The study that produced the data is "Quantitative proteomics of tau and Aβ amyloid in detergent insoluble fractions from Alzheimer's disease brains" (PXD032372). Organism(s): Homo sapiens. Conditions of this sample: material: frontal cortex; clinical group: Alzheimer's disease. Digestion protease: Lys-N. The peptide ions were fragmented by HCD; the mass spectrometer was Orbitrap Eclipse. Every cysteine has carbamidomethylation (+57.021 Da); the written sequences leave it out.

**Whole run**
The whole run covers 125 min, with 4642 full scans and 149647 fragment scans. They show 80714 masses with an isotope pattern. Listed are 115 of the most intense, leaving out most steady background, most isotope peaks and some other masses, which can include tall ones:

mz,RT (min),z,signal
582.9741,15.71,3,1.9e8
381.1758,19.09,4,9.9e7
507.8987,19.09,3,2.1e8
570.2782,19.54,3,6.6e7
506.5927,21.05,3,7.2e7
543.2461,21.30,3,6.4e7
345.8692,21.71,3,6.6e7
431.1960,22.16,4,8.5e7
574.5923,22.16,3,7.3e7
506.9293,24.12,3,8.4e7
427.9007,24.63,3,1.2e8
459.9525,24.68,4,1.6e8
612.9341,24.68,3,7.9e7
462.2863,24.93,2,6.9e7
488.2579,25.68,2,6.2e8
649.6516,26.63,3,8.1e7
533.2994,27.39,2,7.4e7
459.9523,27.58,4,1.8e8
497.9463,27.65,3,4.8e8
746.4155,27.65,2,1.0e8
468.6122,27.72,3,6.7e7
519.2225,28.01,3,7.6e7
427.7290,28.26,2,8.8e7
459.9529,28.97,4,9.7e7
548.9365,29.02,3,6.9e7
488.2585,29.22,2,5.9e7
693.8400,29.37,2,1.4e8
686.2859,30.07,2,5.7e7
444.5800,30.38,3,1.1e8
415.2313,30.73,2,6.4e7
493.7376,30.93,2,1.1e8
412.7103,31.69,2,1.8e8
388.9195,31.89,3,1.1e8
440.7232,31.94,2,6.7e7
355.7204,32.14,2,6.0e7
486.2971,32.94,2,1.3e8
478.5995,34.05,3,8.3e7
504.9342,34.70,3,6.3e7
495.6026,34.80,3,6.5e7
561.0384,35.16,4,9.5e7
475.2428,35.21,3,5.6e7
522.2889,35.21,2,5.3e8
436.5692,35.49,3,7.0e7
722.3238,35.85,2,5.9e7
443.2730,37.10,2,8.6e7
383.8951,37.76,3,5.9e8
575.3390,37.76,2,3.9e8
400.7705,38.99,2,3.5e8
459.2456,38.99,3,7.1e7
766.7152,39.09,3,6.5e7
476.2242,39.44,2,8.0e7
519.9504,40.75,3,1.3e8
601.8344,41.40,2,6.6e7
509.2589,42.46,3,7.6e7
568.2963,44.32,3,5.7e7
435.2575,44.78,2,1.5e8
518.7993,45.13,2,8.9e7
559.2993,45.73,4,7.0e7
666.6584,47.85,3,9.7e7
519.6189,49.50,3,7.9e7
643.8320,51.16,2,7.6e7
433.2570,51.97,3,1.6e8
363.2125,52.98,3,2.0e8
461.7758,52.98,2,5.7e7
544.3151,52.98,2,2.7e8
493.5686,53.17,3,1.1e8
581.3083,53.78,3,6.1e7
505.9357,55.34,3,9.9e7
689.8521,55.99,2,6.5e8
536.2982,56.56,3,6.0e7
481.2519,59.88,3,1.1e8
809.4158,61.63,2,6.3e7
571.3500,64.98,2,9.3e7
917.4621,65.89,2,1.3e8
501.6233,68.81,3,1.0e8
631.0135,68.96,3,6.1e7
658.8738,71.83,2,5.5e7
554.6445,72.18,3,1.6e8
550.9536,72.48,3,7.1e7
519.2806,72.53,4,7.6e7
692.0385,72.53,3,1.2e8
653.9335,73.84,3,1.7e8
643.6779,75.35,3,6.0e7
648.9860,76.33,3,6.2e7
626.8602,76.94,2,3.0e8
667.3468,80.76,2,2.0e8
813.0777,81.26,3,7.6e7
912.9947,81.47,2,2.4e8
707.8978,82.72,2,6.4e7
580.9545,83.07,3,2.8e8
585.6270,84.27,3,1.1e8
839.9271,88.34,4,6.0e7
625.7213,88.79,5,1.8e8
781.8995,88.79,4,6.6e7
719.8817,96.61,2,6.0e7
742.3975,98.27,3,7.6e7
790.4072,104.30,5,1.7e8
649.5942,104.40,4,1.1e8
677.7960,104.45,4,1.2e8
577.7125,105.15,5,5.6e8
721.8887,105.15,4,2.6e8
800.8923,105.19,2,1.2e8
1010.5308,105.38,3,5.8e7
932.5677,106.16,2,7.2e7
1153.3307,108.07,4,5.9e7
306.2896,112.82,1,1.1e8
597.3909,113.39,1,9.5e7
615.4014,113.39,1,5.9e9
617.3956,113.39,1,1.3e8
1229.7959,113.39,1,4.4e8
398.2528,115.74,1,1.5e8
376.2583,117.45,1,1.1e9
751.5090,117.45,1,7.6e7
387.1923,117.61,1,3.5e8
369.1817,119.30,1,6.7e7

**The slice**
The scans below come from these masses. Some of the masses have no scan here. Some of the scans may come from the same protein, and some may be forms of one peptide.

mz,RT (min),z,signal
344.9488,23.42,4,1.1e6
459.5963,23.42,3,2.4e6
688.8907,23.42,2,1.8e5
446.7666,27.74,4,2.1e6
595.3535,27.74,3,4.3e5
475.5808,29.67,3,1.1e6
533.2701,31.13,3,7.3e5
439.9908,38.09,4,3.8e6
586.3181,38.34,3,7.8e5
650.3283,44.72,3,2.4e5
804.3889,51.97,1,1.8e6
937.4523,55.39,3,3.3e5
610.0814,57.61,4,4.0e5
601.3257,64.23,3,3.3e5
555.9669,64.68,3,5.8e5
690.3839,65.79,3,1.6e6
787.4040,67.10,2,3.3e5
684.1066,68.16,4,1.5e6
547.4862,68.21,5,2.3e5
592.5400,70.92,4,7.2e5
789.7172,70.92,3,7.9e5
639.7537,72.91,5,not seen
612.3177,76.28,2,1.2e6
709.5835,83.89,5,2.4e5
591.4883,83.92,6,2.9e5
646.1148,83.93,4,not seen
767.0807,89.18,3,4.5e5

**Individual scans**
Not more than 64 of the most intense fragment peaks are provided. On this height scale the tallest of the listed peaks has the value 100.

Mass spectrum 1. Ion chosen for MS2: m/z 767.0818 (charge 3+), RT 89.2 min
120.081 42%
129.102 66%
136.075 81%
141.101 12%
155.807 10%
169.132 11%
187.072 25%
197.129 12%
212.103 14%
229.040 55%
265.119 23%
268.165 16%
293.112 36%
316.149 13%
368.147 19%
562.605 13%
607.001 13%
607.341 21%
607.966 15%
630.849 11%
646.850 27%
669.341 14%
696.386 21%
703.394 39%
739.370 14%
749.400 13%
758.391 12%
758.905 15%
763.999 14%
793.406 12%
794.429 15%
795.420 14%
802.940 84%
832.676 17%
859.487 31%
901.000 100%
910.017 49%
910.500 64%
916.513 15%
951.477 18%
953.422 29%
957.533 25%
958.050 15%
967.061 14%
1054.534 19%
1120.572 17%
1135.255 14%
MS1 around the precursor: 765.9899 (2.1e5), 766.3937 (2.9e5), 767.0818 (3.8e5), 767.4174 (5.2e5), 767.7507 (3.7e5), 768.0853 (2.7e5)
First choice: KPVTGNLRPEEALQALTIYEG, 90%
Peak labels: 901.000 b17-H2O++; 802.940 b15++; 136.075 Y immonium; 910.017 b17++; 703.394 b13++; 293.112 int YE; 859.487 b16++; 646.850 b12++; 187.072 y2-H2O; 957.533 b18-H2O++; 265.119 int YE-CO; 368.147 y3; 794.429 b15-NH3++; 958.050 b18-NH3++; 758.905 b14-NH3++; 795.420 y14++; 197.129 int PV; 169.132 int PV-CO

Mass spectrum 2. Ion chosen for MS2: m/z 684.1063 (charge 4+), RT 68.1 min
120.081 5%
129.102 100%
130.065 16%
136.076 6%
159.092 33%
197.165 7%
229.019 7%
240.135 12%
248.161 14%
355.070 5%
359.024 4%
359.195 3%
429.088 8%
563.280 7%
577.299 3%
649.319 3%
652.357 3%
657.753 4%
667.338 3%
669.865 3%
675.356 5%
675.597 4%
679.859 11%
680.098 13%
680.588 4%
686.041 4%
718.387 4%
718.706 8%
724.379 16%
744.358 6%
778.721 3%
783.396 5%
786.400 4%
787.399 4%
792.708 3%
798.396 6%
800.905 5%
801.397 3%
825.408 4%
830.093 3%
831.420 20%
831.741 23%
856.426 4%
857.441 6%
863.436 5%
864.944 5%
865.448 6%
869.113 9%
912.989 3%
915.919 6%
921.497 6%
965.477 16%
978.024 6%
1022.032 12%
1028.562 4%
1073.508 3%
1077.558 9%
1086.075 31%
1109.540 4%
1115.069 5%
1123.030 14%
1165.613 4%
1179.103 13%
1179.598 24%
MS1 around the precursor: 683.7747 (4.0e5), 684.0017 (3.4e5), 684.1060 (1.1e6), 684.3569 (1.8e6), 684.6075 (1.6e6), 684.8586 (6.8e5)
First choice: KIVQEDRAVESRTTDLLTDWEKT, 99%
Peak labels: 159.092 W immonium; 1086.075 b19++; 1179.598 b20++ iso1; 831.420 y21+++; 724.379 b19+++; 248.161 y2; 1179.103 b20++; 679.859 precursor-NH3++++; 1077.558 b19-NH3++; 869.113 y22+++; 563.280 y4; 978.024 b17++; 865.448 b15++ iso1; 798.396 y20+++; 921.497 b16++; 864.944 b15++; 783.396 y13++; 1028.562 b18++; 686.041 b18+++; 786.400 b20+++; 856.426 b15-NH3++; 652.357 b17+++; 359.195 y3-H2O; 912.989 b16-NH3++

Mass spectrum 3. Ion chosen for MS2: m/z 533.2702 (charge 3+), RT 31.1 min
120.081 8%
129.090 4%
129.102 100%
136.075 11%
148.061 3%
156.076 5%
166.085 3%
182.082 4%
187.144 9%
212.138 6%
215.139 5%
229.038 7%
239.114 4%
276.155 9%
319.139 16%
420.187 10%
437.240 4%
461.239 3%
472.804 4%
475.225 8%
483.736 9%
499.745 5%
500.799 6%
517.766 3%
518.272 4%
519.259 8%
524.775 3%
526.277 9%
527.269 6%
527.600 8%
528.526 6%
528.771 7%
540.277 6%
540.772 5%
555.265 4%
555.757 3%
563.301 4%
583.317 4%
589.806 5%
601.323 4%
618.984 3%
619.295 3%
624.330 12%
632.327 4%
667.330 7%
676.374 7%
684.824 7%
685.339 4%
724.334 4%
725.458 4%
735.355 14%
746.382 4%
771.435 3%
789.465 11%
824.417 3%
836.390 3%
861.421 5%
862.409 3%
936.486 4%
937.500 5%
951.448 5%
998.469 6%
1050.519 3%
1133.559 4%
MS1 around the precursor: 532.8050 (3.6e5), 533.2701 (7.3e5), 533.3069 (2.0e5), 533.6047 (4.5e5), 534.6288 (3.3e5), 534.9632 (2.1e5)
First choice: KTLEQHDNIVTHY, 99%
Peak labels: 319.139 y2; 735.355 y12++; 136.075 Y immonium; 420.187 y3; 483.736 b8++; 519.259 y4; 475.225 b8-NH3++; 527.600 precursor-NH3+++; 684.824 y11++; 540.277 b9++; 998.469 y8; 212.138 b2-H2O; 527.269 precursor-H2O+++; 861.421 y7; 589.806 b10++; 499.745 y8++; 182.082 y1; 583.317 b5-NH3; 746.382 y6

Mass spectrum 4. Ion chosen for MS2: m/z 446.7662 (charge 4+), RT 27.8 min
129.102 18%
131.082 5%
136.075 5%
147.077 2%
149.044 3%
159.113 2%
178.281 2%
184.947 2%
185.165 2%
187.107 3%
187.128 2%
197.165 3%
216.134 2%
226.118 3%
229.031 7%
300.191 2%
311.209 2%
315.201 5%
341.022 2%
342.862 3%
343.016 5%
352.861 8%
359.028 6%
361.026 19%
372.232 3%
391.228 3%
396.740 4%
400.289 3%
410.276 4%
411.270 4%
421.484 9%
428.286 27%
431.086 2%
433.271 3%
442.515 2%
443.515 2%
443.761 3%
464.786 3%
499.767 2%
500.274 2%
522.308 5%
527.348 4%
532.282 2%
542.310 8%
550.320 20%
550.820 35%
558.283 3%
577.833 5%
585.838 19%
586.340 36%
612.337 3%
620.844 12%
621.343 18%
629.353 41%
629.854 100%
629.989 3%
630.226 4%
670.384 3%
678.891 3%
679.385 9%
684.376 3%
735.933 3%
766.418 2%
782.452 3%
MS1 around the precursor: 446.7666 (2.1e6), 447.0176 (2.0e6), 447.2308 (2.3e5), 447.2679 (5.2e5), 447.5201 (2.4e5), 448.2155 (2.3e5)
First choice: KSVLVSAGNVKRERIQ, 99%
Peak labels: 629.353 y11++; 428.286 b4; 550.320 y9++; 585.838 y10++; 621.343 y11-NH3++ iso1; 620.844 y11-NH3++; 315.201 b3; 410.276 b4-H2O; 527.348 b5; 678.891 y12++; 400.289 a4; 684.376 y5-NH3; 464.786 y7++; 670.384 y12-NH3++; 300.191 int SVL; 216.134 b2; 147.077 y1; 442.515 precursor-NH3++++

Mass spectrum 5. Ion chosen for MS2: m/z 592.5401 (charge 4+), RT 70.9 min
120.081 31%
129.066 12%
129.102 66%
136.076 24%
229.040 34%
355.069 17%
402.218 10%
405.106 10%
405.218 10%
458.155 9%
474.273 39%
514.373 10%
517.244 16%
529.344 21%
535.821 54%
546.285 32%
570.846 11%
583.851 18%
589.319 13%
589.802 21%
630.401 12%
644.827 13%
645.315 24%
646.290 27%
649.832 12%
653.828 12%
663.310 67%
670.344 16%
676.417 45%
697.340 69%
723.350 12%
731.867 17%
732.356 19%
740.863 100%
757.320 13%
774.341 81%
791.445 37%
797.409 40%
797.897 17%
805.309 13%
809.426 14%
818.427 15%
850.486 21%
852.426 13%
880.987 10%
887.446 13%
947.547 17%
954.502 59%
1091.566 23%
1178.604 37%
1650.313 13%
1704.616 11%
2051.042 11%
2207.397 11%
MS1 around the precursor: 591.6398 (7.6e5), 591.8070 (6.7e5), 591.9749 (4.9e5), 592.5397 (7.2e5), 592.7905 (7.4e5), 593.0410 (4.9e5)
First choice: KLCDEQLSSQSHYDFGLRAL, 99%
Peak labels: 740.863 y13++; 774.341 b6; 697.340 y12++; 954.502 y8; 676.417 y6; 797.409 y14++; 1178.604 y10; 791.445 y7; 546.285 y9++; 120.081 F immonium; 646.290 b5; 136.076 Y immonium; 645.315 y11-NH3++; 1091.566 y9; 589.802 y10++; 529.344 y5; 732.356 y13-NH3++; 731.867 y13-H2O++; 517.244 b4; 852.426 y15-H2O++; 887.446 b7; 757.320 b6-NH3; 644.827 y11-H2O++; 653.828 y11++; 402.218 b3; 405.106 int CDE

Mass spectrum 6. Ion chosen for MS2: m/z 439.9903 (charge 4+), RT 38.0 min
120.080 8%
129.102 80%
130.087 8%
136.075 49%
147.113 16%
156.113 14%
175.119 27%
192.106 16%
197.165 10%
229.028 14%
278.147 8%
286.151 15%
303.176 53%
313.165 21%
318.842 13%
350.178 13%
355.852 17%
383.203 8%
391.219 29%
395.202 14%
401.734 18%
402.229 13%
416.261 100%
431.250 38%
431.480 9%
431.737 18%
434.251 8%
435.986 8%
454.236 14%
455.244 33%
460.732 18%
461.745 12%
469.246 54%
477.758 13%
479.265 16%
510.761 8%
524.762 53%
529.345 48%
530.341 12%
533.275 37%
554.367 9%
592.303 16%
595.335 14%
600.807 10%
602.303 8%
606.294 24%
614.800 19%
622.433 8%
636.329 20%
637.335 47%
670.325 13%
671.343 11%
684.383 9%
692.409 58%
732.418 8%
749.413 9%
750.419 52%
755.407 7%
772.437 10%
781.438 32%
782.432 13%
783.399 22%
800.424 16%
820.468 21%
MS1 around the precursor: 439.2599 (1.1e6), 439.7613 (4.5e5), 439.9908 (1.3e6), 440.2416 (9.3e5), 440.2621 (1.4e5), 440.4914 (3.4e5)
First choice: KRDAESIHQYLLQR, 99%
Peak labels: 416.261 y3; 692.409 y5; 469.246 b8++; 303.176 y2; 524.762 b9-NH3++; 136.075 Y immonium; 529.345 y4; 533.275 b9++; 175.119 y1; 606.294 b10-NH3++; 783.399 b7-NH3; 313.165 b8+++; 820.468 y6; 614.800 b10++; 460.732 b8-NH3++; 355.852 b9+++; 192.106 b3-NH3++; 800.424 b7; 479.265 y7++; 286.151 y2-NH3; 454.236 b4-NH3; 671.343 b11++; 383.203 b3-NH3

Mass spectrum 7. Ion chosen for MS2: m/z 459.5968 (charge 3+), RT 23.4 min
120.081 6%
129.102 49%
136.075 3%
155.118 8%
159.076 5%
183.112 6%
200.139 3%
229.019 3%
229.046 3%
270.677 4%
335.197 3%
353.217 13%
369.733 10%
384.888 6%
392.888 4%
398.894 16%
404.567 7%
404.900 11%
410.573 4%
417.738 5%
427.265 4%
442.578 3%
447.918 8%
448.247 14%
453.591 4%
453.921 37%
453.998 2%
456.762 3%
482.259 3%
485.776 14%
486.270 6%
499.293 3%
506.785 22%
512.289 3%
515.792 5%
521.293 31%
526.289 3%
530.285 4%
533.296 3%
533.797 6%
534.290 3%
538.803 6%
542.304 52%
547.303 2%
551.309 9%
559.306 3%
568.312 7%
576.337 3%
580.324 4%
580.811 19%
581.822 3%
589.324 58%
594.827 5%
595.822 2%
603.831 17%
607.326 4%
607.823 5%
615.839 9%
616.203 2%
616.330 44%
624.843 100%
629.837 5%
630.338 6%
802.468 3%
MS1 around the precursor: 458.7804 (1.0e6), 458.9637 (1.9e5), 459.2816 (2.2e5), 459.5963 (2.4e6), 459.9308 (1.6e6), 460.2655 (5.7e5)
First choice: KATLEEARRRF, 99%
Peak labels: 624.843 y10++; 589.324 y9++; 616.330 y10-NH3++; 453.921 precursor-NH3+++; 580.811 y9-NH3++; 353.217 y5++; 615.839 y10-H2O++; 183.112 b2-NH3; 538.803 y8++; 120.081 F immonium; 417.738 y6++; 580.324 y9-H2O++; 453.591 precursor-H2O+++; 530.285 y8-NH3++; 482.259 y7++; 526.289 b5-NH3; 200.139 b2

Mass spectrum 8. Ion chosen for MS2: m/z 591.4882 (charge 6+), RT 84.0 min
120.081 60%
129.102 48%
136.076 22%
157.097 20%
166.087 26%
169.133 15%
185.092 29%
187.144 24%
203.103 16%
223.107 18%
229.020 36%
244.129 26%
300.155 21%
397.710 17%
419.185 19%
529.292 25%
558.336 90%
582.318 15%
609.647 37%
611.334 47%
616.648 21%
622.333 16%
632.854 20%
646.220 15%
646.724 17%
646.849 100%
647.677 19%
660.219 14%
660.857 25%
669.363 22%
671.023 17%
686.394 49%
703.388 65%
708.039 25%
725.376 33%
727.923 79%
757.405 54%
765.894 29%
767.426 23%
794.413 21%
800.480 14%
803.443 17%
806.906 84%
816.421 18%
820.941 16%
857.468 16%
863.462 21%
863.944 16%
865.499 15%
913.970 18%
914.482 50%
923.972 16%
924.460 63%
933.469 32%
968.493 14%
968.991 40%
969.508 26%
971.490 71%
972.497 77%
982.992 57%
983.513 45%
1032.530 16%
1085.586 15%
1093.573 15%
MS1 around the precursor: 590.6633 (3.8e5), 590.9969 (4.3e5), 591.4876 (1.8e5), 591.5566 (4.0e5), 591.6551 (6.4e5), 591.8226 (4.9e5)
First choice: KPVTGNLRPEEALQALTIYEGKFGRLKDDRE, 90%
Peak labels: 646.849 b12++; 806.906 y13++; 972.497 y8-NH3 iso1; 971.490 y8-NH3; 703.388 b13++; 120.081 F immonium; 914.482 y7-NH3; 611.334 b11++; 609.647 y15+++; 725.376 y12++; 660.857 y11++; 767.426 b14++; 136.076 Y immonium; 794.413 b15-NH3++; 863.462 y14++; 419.185 y3; 913.970 y15++; 671.023 y17+++

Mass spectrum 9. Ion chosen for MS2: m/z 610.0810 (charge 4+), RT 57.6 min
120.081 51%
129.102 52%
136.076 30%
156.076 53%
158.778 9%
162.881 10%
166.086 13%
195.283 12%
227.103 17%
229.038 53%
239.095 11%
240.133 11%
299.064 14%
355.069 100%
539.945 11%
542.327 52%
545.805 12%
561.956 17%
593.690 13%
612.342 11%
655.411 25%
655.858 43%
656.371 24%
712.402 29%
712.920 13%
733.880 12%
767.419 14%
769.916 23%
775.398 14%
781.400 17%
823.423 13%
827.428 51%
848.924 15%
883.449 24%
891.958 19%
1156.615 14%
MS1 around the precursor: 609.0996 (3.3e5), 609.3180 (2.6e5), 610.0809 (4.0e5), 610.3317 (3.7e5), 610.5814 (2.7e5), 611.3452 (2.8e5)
First choice: KQVSVLEDDLSQTRAIKEQLH, 90%
Peak labels: 156.076 y1; 542.327 b5; 827.428 y14++; 120.081 b2-H2O++; 655.858 y11++; 712.402 y12++; 655.411 b6; 769.916 y13++; 767.419 b7-NH3; 612.342 y10++; 240.133 b2-NH3

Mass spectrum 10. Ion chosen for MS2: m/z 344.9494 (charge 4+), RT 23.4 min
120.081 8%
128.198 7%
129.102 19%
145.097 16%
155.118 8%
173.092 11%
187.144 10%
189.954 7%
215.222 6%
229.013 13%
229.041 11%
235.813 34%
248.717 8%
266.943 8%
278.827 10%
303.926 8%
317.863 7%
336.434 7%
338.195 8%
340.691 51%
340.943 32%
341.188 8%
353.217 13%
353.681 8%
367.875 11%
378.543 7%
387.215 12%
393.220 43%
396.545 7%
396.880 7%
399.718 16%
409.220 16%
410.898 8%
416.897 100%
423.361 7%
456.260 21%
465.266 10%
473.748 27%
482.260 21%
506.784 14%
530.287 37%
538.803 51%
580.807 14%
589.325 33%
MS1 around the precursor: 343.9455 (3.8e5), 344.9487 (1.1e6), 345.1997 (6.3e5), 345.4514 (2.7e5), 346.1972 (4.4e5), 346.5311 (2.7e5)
The same neutral mass as scan 7, at another charge and at about the same time. Recurring here: that scan's y5++, y7++, y8++ and y9++.
First choice: KATLEEARRRF, 99%
Peak labels: 416.897 y10+++; 538.803 y8++; 340.691 precursor-NH3++++; 393.220 y9+++; 530.287 y8-NH3++; 235.813 y5+++; 589.325 y9++; 340.943 precursor-NH3++++ iso1; 473.748 y7-NH3++; 482.260 y7++; 409.220 y6-NH3++; 145.097 int AT-CO; 580.807 y9-NH3++; 353.217 y5++; 173.092 int AT; 278.827 y6+++; 120.081 F immonium

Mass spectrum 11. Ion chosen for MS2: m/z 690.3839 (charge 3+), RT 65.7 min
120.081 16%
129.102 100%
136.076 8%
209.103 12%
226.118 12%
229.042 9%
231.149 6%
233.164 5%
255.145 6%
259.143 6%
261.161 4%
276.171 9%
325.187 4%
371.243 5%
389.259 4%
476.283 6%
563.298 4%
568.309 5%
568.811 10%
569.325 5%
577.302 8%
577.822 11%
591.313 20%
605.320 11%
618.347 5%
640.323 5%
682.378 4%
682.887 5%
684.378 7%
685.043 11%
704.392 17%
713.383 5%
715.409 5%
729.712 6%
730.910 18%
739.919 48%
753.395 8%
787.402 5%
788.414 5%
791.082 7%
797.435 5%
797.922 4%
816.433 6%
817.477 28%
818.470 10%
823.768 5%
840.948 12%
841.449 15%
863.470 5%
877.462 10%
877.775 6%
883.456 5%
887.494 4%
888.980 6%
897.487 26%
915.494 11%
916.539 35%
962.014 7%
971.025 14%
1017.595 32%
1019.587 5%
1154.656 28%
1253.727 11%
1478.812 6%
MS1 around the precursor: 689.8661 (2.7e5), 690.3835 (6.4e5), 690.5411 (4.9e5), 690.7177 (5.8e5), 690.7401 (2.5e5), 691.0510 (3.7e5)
First choice: KFLSDPQVHTVLVERSTL, 99%
Peak labels: 739.919 y13++; 916.539 y8; 1017.595 y9; 817.477 y7; 1154.656 y10; 897.487 y16++; 591.313 b5; 730.910 y13-H2O++; 704.392 y6; 120.081 F immonium; 841.449 y15++ iso1; 971.025 y17++; 840.948 y15++; 226.118 int PQ; 915.494 b8; 605.320 y5; 1253.727 y11; 577.822 y10++; 276.171 b2; 577.302 b10++; 684.378 precursor-H2O+++; 962.014 y17-H2O++; 816.433 b7; 1478.812 y13; 476.283 b4; 259.143 b2-NH3; 888.980 y16-NH3++; 682.887 y12-NH3++; 569.325 y10-NH3++; 233.164 int FL-CO; 371.243 b3-H2O; 797.435 b14++; 389.259 b3; 682.378 y12-H2O++; 887.494 a8; 325.187 int PQV; 261.161 int FL

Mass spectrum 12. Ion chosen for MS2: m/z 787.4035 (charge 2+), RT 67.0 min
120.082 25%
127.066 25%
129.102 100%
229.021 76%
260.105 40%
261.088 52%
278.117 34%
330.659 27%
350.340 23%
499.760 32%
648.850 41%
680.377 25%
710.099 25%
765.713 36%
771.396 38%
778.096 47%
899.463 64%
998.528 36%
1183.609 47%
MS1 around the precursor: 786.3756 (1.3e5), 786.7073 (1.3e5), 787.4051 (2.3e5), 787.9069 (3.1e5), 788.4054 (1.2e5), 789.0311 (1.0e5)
First choice: KDSAIQQQVANLQM, 90%
Peak labels: 899.463 b8; 261.088 y2-NH3; 1183.609 b11; 648.850 b12++; 260.105 y2-H2O; 771.396 b7; 998.528 b9; 278.117 y2

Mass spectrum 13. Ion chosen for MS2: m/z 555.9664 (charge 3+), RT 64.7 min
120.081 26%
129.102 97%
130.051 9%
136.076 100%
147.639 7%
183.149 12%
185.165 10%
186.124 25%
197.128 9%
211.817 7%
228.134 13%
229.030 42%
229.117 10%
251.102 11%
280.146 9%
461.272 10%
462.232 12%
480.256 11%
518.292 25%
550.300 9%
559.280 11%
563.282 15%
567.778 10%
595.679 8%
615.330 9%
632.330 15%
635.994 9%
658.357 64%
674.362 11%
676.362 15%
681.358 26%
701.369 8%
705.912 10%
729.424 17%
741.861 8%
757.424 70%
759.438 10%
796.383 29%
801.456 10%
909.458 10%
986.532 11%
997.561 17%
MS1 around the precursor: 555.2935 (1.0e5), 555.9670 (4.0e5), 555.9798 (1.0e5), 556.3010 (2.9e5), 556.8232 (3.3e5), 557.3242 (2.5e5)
First choice: KEFGPVVIDYGKVQS, 99%
Peak labels: 136.076 Y immonium; 757.424 b7; 658.357 b6; 796.383 y7; 120.081 F immonium; 681.358 y6; 186.124 int GK; 518.292 y5; 729.424 a7; 228.134 int VQ; 462.232 b4; 559.280 b5; 909.458 y8; 461.272 y4; 229.117 int ID; 197.128 int PV; 550.300 precursor-NH3+++; 280.146 b5++

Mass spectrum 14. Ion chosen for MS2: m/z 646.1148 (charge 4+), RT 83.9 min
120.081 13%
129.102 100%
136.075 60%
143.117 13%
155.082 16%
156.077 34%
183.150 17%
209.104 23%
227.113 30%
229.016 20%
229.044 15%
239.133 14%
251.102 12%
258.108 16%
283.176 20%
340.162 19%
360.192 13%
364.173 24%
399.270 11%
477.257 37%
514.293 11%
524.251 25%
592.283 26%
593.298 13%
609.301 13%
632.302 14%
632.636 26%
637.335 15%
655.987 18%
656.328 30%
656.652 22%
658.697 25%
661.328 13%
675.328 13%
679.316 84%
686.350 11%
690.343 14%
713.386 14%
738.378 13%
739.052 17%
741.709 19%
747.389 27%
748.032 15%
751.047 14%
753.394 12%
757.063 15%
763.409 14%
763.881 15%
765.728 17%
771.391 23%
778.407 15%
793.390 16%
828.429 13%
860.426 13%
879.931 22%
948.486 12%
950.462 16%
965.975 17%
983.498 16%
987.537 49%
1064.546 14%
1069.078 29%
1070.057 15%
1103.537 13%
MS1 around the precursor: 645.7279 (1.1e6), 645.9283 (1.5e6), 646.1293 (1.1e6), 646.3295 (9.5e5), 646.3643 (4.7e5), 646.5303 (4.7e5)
First choice: KDHVEGKQILSADLRSPVYLTVL, 60%
Peak labels: 136.075 Y immonium; 987.537 b18++; 1069.078 b19++; 592.283 b5-NH3; 658.697 b18+++; 609.301 b5

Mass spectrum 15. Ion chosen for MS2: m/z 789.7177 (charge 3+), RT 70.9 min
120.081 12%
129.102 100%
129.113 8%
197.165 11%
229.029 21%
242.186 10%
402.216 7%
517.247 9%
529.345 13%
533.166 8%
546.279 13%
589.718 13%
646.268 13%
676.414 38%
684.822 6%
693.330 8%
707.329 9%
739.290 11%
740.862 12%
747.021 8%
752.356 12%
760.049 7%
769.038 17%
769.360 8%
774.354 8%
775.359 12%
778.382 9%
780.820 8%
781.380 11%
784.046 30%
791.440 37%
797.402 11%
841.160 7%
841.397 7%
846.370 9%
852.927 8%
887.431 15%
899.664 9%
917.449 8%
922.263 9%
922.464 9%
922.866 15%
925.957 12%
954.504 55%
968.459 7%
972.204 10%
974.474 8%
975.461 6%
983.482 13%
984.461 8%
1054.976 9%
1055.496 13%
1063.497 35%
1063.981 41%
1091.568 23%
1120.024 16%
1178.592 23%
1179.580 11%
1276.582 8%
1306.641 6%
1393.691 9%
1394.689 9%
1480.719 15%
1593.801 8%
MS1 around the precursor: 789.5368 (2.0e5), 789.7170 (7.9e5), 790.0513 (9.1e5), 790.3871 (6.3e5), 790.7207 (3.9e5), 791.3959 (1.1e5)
Same neutral mass as scan 5, in a different charge state and at about the same time. Shared peaks include scan 5's y6, y7, y8, y9, y9++, y10, y13++ and y14++.
First choice: KLCDEQLSSQSHYDFGLRAL, 99%
Peak labels: 954.504 y8; 676.414 y6; 791.440 y7; 1063.497 y18++; 784.046 precursor-NH3+++; 1178.592 y10; 1091.568 y9; 1120.024 y19++; 1480.719 y13; 887.431 b7; 983.482 y17++; 546.279 y9++; 529.345 y5; 925.957 y16++; 120.081 F immonium; 740.862 y13++; 797.402 y14++; 242.186 b2; 517.247 b4; 1394.689 y12 iso1; 1054.976 y18-NH3++; 1393.691 y12; 846.370 b14++; 707.329 b12++; 747.021 y19+++; 852.927 y15-NH3++; 129.113 R immonium; 974.474 b8; 533.166 int CDEQ; 1593.801 y14; 917.449 y16-NH3++; 1276.582 b11; 774.354 b6; 402.216 b3; 1306.641 y11

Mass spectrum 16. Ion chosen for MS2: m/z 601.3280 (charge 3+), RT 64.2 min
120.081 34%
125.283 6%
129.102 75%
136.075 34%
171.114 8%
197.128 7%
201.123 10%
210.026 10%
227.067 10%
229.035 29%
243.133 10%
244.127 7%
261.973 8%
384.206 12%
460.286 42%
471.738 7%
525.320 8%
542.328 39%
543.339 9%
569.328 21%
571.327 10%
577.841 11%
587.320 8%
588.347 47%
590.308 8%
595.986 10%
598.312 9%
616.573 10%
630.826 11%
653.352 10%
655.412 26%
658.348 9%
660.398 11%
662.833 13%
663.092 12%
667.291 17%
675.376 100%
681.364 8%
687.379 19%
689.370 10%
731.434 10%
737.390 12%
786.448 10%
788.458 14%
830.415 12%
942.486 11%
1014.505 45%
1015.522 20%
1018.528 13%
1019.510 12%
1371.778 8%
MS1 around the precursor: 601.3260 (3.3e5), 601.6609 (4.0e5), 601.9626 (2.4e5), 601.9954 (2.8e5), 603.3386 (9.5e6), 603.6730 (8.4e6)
First choice: KQVSVLEDDLSQTRAI, 90%
Peak labels: 675.376 y6; 588.347 y5; 1014.505 b9; 460.286 y4; 542.328 b5; 120.081 b2-H2O++; 655.412 b6; 788.458 y7; 662.833 b12-H2O++; 630.826 y11++; 201.123 int LS; 243.133 int LE; 658.348 y6-NH3

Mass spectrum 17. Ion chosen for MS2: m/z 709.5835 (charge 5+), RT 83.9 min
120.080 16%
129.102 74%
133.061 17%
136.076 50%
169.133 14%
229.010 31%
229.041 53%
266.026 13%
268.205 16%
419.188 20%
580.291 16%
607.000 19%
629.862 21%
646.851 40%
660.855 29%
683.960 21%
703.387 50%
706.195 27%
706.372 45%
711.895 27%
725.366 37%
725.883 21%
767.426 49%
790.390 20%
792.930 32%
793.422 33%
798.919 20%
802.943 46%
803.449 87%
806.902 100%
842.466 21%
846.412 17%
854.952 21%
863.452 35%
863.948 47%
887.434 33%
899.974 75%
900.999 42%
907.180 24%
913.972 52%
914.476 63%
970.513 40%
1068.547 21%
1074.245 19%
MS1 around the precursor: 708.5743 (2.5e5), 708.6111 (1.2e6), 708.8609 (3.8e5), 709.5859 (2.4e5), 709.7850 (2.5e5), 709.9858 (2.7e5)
The same neutral mass as scan 8, in a different charge state and at about the same time. The peaks in common include scan 8's b13++, b14++, y3, y11++, y12++, y13++, y14++ and y15++.
First choice: KPVTGNLRPEEALQALTIYEGKFGRLKDDRE, 90%
Peak labels: 806.902 y13++; 803.449 b15++ iso1; 914.476 y7-NH3; 913.972 y15++; 136.076 Y immonium; 703.387 b13++; 767.426 b14++; 863.948 y14++ iso1; 802.943 b15++; 900.999 b17-H2O++; 970.513 y16++; 646.851 b12++; 725.366 y12++; 863.452 y14++; 660.855 y11++; 854.952 y14-NH3++; 683.960 y30^5; 419.188 y3; 607.000 b17+++; 120.080 F immonium

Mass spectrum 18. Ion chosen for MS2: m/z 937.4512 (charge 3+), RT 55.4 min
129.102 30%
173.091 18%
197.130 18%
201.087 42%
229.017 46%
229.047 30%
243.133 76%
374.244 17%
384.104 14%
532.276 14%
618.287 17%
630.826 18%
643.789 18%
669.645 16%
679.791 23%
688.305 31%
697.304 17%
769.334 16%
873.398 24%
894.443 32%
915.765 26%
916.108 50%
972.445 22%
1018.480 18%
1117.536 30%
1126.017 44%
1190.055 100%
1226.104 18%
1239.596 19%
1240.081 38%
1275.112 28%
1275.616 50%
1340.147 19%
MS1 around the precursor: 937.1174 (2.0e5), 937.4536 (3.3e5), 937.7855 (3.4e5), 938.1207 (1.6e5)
First choice: KSSQTSGTNEQSSAIVSARDSEQVAEL with an M+1 precursor, 85%
Peak labels: 1190.055 b23++; 243.133 y2-H2O; 1275.616 b25++ iso1; 1126.017 b22++; 201.087 int AE; 688.305 b14-H2O++; 1117.536 y10; 1275.112 b25++; 873.398 b9-H2O; 1239.596 b24++; 173.091 int AE-CO; 618.287 b12++; 697.304 b14++; 532.276 b5

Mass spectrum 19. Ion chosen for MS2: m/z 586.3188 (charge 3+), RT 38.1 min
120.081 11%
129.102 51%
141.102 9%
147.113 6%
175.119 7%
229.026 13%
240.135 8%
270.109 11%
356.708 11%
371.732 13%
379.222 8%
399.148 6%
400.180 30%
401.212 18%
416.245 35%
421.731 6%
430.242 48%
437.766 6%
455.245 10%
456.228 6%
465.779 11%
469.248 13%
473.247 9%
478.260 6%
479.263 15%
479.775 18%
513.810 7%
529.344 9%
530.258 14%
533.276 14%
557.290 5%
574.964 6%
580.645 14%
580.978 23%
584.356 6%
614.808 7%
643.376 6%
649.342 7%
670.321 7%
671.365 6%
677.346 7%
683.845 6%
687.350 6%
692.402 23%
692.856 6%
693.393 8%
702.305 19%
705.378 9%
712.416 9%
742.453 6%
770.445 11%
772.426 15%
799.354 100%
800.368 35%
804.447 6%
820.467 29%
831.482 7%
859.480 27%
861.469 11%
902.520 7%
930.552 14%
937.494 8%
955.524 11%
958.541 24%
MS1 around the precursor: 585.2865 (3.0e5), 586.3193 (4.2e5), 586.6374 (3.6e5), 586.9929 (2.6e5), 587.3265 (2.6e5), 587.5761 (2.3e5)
Same neutral mass as scan 6, at another charge and at about the same time. Recurring here: scan 6's b8++, b9++, b10++, y1, y4, y5, y6 and y7++.
First choice: KRDAESIHQYLLQR, 90%
Peak labels: 820.467 y6; 692.402 y5; 580.978 precursor-NH3+++ iso1; 479.263 y7++; 580.645 precursor-NH3+++; 533.276 b9++; 469.248 b8++; 529.344 y4; 937.494 b8; 670.321 b6-NH3; 175.119 y1; 614.808 b10++; 687.350 b6

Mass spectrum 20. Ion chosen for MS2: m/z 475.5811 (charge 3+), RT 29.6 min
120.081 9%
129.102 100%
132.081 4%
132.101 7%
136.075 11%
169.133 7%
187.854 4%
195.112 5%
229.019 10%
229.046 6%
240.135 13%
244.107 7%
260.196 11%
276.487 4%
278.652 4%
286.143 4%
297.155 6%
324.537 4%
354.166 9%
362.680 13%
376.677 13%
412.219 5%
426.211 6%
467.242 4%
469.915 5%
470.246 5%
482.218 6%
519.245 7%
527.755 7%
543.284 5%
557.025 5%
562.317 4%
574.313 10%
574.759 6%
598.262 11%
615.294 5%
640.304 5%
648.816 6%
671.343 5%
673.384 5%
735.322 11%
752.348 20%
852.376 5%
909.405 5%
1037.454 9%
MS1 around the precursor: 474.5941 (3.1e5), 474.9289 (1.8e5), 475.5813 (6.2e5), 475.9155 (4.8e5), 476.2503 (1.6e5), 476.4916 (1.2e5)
First choice: KGWENHVEGQKL, 99%
Peak labels: 752.348 b6; 376.677 b6++; 260.196 y2; 598.262 b5-NH3; 735.322 b6-NH3; 574.313 y5; 132.101 y1; 519.245 b9++; 482.218 b8-NH3++; 574.759 b10-NH3++; 648.816 y11++; 426.211 b7++; 640.304 y11-NH3++; 615.294 b5; 673.384 y6

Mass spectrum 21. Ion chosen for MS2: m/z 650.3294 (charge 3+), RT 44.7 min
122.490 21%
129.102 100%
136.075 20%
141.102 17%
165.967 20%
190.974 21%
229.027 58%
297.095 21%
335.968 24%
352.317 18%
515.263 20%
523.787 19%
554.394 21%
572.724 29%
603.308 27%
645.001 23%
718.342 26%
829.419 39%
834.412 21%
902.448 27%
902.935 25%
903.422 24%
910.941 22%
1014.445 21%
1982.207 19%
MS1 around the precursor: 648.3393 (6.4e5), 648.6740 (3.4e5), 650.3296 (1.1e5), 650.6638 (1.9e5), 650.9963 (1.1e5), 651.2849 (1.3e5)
First choice: KYVRELEQANDDLERA, 90%
Peak labels: 829.419 y14++; 603.308 y5; 718.342 y6; 903.422 y8; 910.941 y15++; 1014.445 y9-NH3; 136.075 Y immonium; 515.263 b8-NH3++; 523.787 b8++

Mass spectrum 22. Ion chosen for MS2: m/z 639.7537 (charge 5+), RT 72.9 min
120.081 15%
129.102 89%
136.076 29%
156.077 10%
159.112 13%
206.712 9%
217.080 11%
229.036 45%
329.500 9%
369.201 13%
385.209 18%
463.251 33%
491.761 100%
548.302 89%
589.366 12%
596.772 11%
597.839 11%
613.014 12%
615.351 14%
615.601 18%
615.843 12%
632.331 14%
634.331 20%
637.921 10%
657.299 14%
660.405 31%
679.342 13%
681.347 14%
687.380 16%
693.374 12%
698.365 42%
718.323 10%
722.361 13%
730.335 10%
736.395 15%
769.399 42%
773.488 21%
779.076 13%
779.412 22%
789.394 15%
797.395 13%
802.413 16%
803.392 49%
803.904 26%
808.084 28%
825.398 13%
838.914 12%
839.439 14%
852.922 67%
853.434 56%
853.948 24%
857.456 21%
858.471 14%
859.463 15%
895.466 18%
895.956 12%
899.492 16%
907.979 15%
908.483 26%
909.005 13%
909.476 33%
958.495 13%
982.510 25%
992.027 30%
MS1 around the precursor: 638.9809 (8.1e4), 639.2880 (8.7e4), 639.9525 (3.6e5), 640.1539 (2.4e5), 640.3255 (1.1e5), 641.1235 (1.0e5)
First choice: KVLTFALSEEVRPQDTVSVIGGVAGGSKHGR, 90%
Peak labels: 491.761 y11++; 548.302 y12++; 769.399 y8; 698.365 y7; 463.251 y10++; 660.405 b6; 992.027 b18-H2O++; 808.084 y24+++; 908.483 y10-NH3; 982.510 y11; 853.948 y18-H2O++; 779.412 y23+++ iso1; 857.456 b15++; 773.488 b7; 385.209 y8++; 687.380 b12++; 907.979 b16++; 120.081 F immonium; 681.347 y7-NH3; 369.201 y3; 779.076 y23+++; 589.366 b5; 217.080 int SE; 597.839 y13++

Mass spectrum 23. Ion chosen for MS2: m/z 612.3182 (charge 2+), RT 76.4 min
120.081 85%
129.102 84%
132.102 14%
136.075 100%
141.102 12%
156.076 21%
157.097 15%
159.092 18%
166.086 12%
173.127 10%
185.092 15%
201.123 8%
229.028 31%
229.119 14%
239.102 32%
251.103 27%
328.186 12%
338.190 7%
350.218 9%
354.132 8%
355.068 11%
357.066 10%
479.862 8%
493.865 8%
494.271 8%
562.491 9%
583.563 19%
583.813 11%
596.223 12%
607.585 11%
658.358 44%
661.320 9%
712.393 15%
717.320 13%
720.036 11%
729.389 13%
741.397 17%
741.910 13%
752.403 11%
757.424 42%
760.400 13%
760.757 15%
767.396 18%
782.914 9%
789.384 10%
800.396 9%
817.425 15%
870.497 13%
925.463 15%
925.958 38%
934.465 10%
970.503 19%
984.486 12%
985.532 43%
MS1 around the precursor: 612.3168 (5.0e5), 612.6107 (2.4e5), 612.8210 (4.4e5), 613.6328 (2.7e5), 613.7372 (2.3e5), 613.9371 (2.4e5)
Compared with scan 13, the neutral mass is about 442.26 Da lighter. Recurring here: that scan's b6 and b7. Moved by the same mass: that scan's y6 to 239.102 (y2 here), y7 to 354.132 (y3 here).
First choice: KEFGPVVIDYG, 90%
Peak labels: 136.075 Y immonium; 120.081 F immonium; 658.358 b6; 985.532 b9; 757.424 b7; 239.102 y2; 870.497 b8; 328.186 int VID; 354.132 y3

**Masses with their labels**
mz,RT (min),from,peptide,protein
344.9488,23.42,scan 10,KATLEEARRRF,NPEPPS
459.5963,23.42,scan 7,KATLEEARRRF,NPEPPS
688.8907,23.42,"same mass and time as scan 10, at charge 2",KATLEEARRRF,NPEPPS
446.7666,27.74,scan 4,KSVLVSAGNVKRERIQ,DYNC1H1
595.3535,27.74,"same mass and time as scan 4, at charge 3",KSVLVSAGNVKRERIQ,DYNC1H1
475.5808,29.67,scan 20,KGWENHVEGQKL,DYNC1H1
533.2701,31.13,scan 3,KTLEQHDNIVTHY,USO1
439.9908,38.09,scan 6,KRDAESIHQYLLQR,NPEPPS
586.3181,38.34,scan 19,KRDAESIHQYLLQR,NPEPPS
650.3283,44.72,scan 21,KYVRELEQANDDLERA,NDEL1
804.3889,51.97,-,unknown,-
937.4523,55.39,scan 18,KSSQTSGTNEQSSAIVSARDSEQVAEL with an M+1 precursor,USO1
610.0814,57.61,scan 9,KQVSVLEDDLSQTRAIKEQLH,NDEL1
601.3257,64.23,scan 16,KQVSVLEDDLSQTRAI,NDEL1
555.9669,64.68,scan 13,KEFGPVVIDYGKVQS,DYNC1H1
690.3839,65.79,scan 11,KFLSDPQVHTVLVERSTL,DYNC1H1
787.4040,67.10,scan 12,KDSAIQQQVANLQM,DYNC1H1
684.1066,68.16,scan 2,KIVQEDRAVESRTTDLLTDWEKT,DYNC1H1
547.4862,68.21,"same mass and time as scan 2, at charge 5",KIVQEDRAVESRTTDLLTDWEKT,DYNC1H1
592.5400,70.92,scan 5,KLCDEQLSSQSHYDFGLRAL,DYNC1H1
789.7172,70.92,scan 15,KLCDEQLSSQSHYDFGLRAL,DYNC1H1
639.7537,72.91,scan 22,KVLTFALSEEVRPQDTVSVIGGVAGGSKHGR,NPEPPS
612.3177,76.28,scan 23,KEFGPVVIDYG,DYNC1H1
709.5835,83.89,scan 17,KPVTGNLRPEEALQALTIYEGKFGRLKDDRE,DYNC1H1
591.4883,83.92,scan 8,KPVTGNLRPEEALQALTIYEGKFGRLKDDRE,DYNC1H1
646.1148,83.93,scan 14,KDHVEGKQILSADLRSPVYLTVL (uncertain),"NPEPPS, if the peptide is right"
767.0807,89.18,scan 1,KPVTGNLRPEEALQALTIYEG,DYNC1H1

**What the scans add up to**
- Scans 1, 2, 4, 5, 8, 11, 12, 13, 15, 17, 20 and 23: 10 peptides of Cytoplasmic dynein 1 heavy chain 1 (DYNC1H1, Q14204). These scans cover residues 67-84, 671-682, 1100-1114, 1228-1295 and 2074-2109 of its 4646 residues.
- Scans 3 and 18: 2 peptides of General vesicular transport factor p115 (USO1, O60763). These scans cover residues 643-655 and 764-790 of its 962 residues.
- Scans 6, 7, 10, 19 and 22: 3 peptides of Puromycin-sensitive aminopeptidase (NPEPPS, P55786). These scans cover residues 719-729, 794-824 and 899-912 of its 919 residues. Scan 14 may belong here too.
- Scans 9, 16 and 21: 3 peptides of Nuclear distribution protein nudE-like 1 (NDEL1, Q9GZM8). These scans cover residues 92-128 of its 345 residues.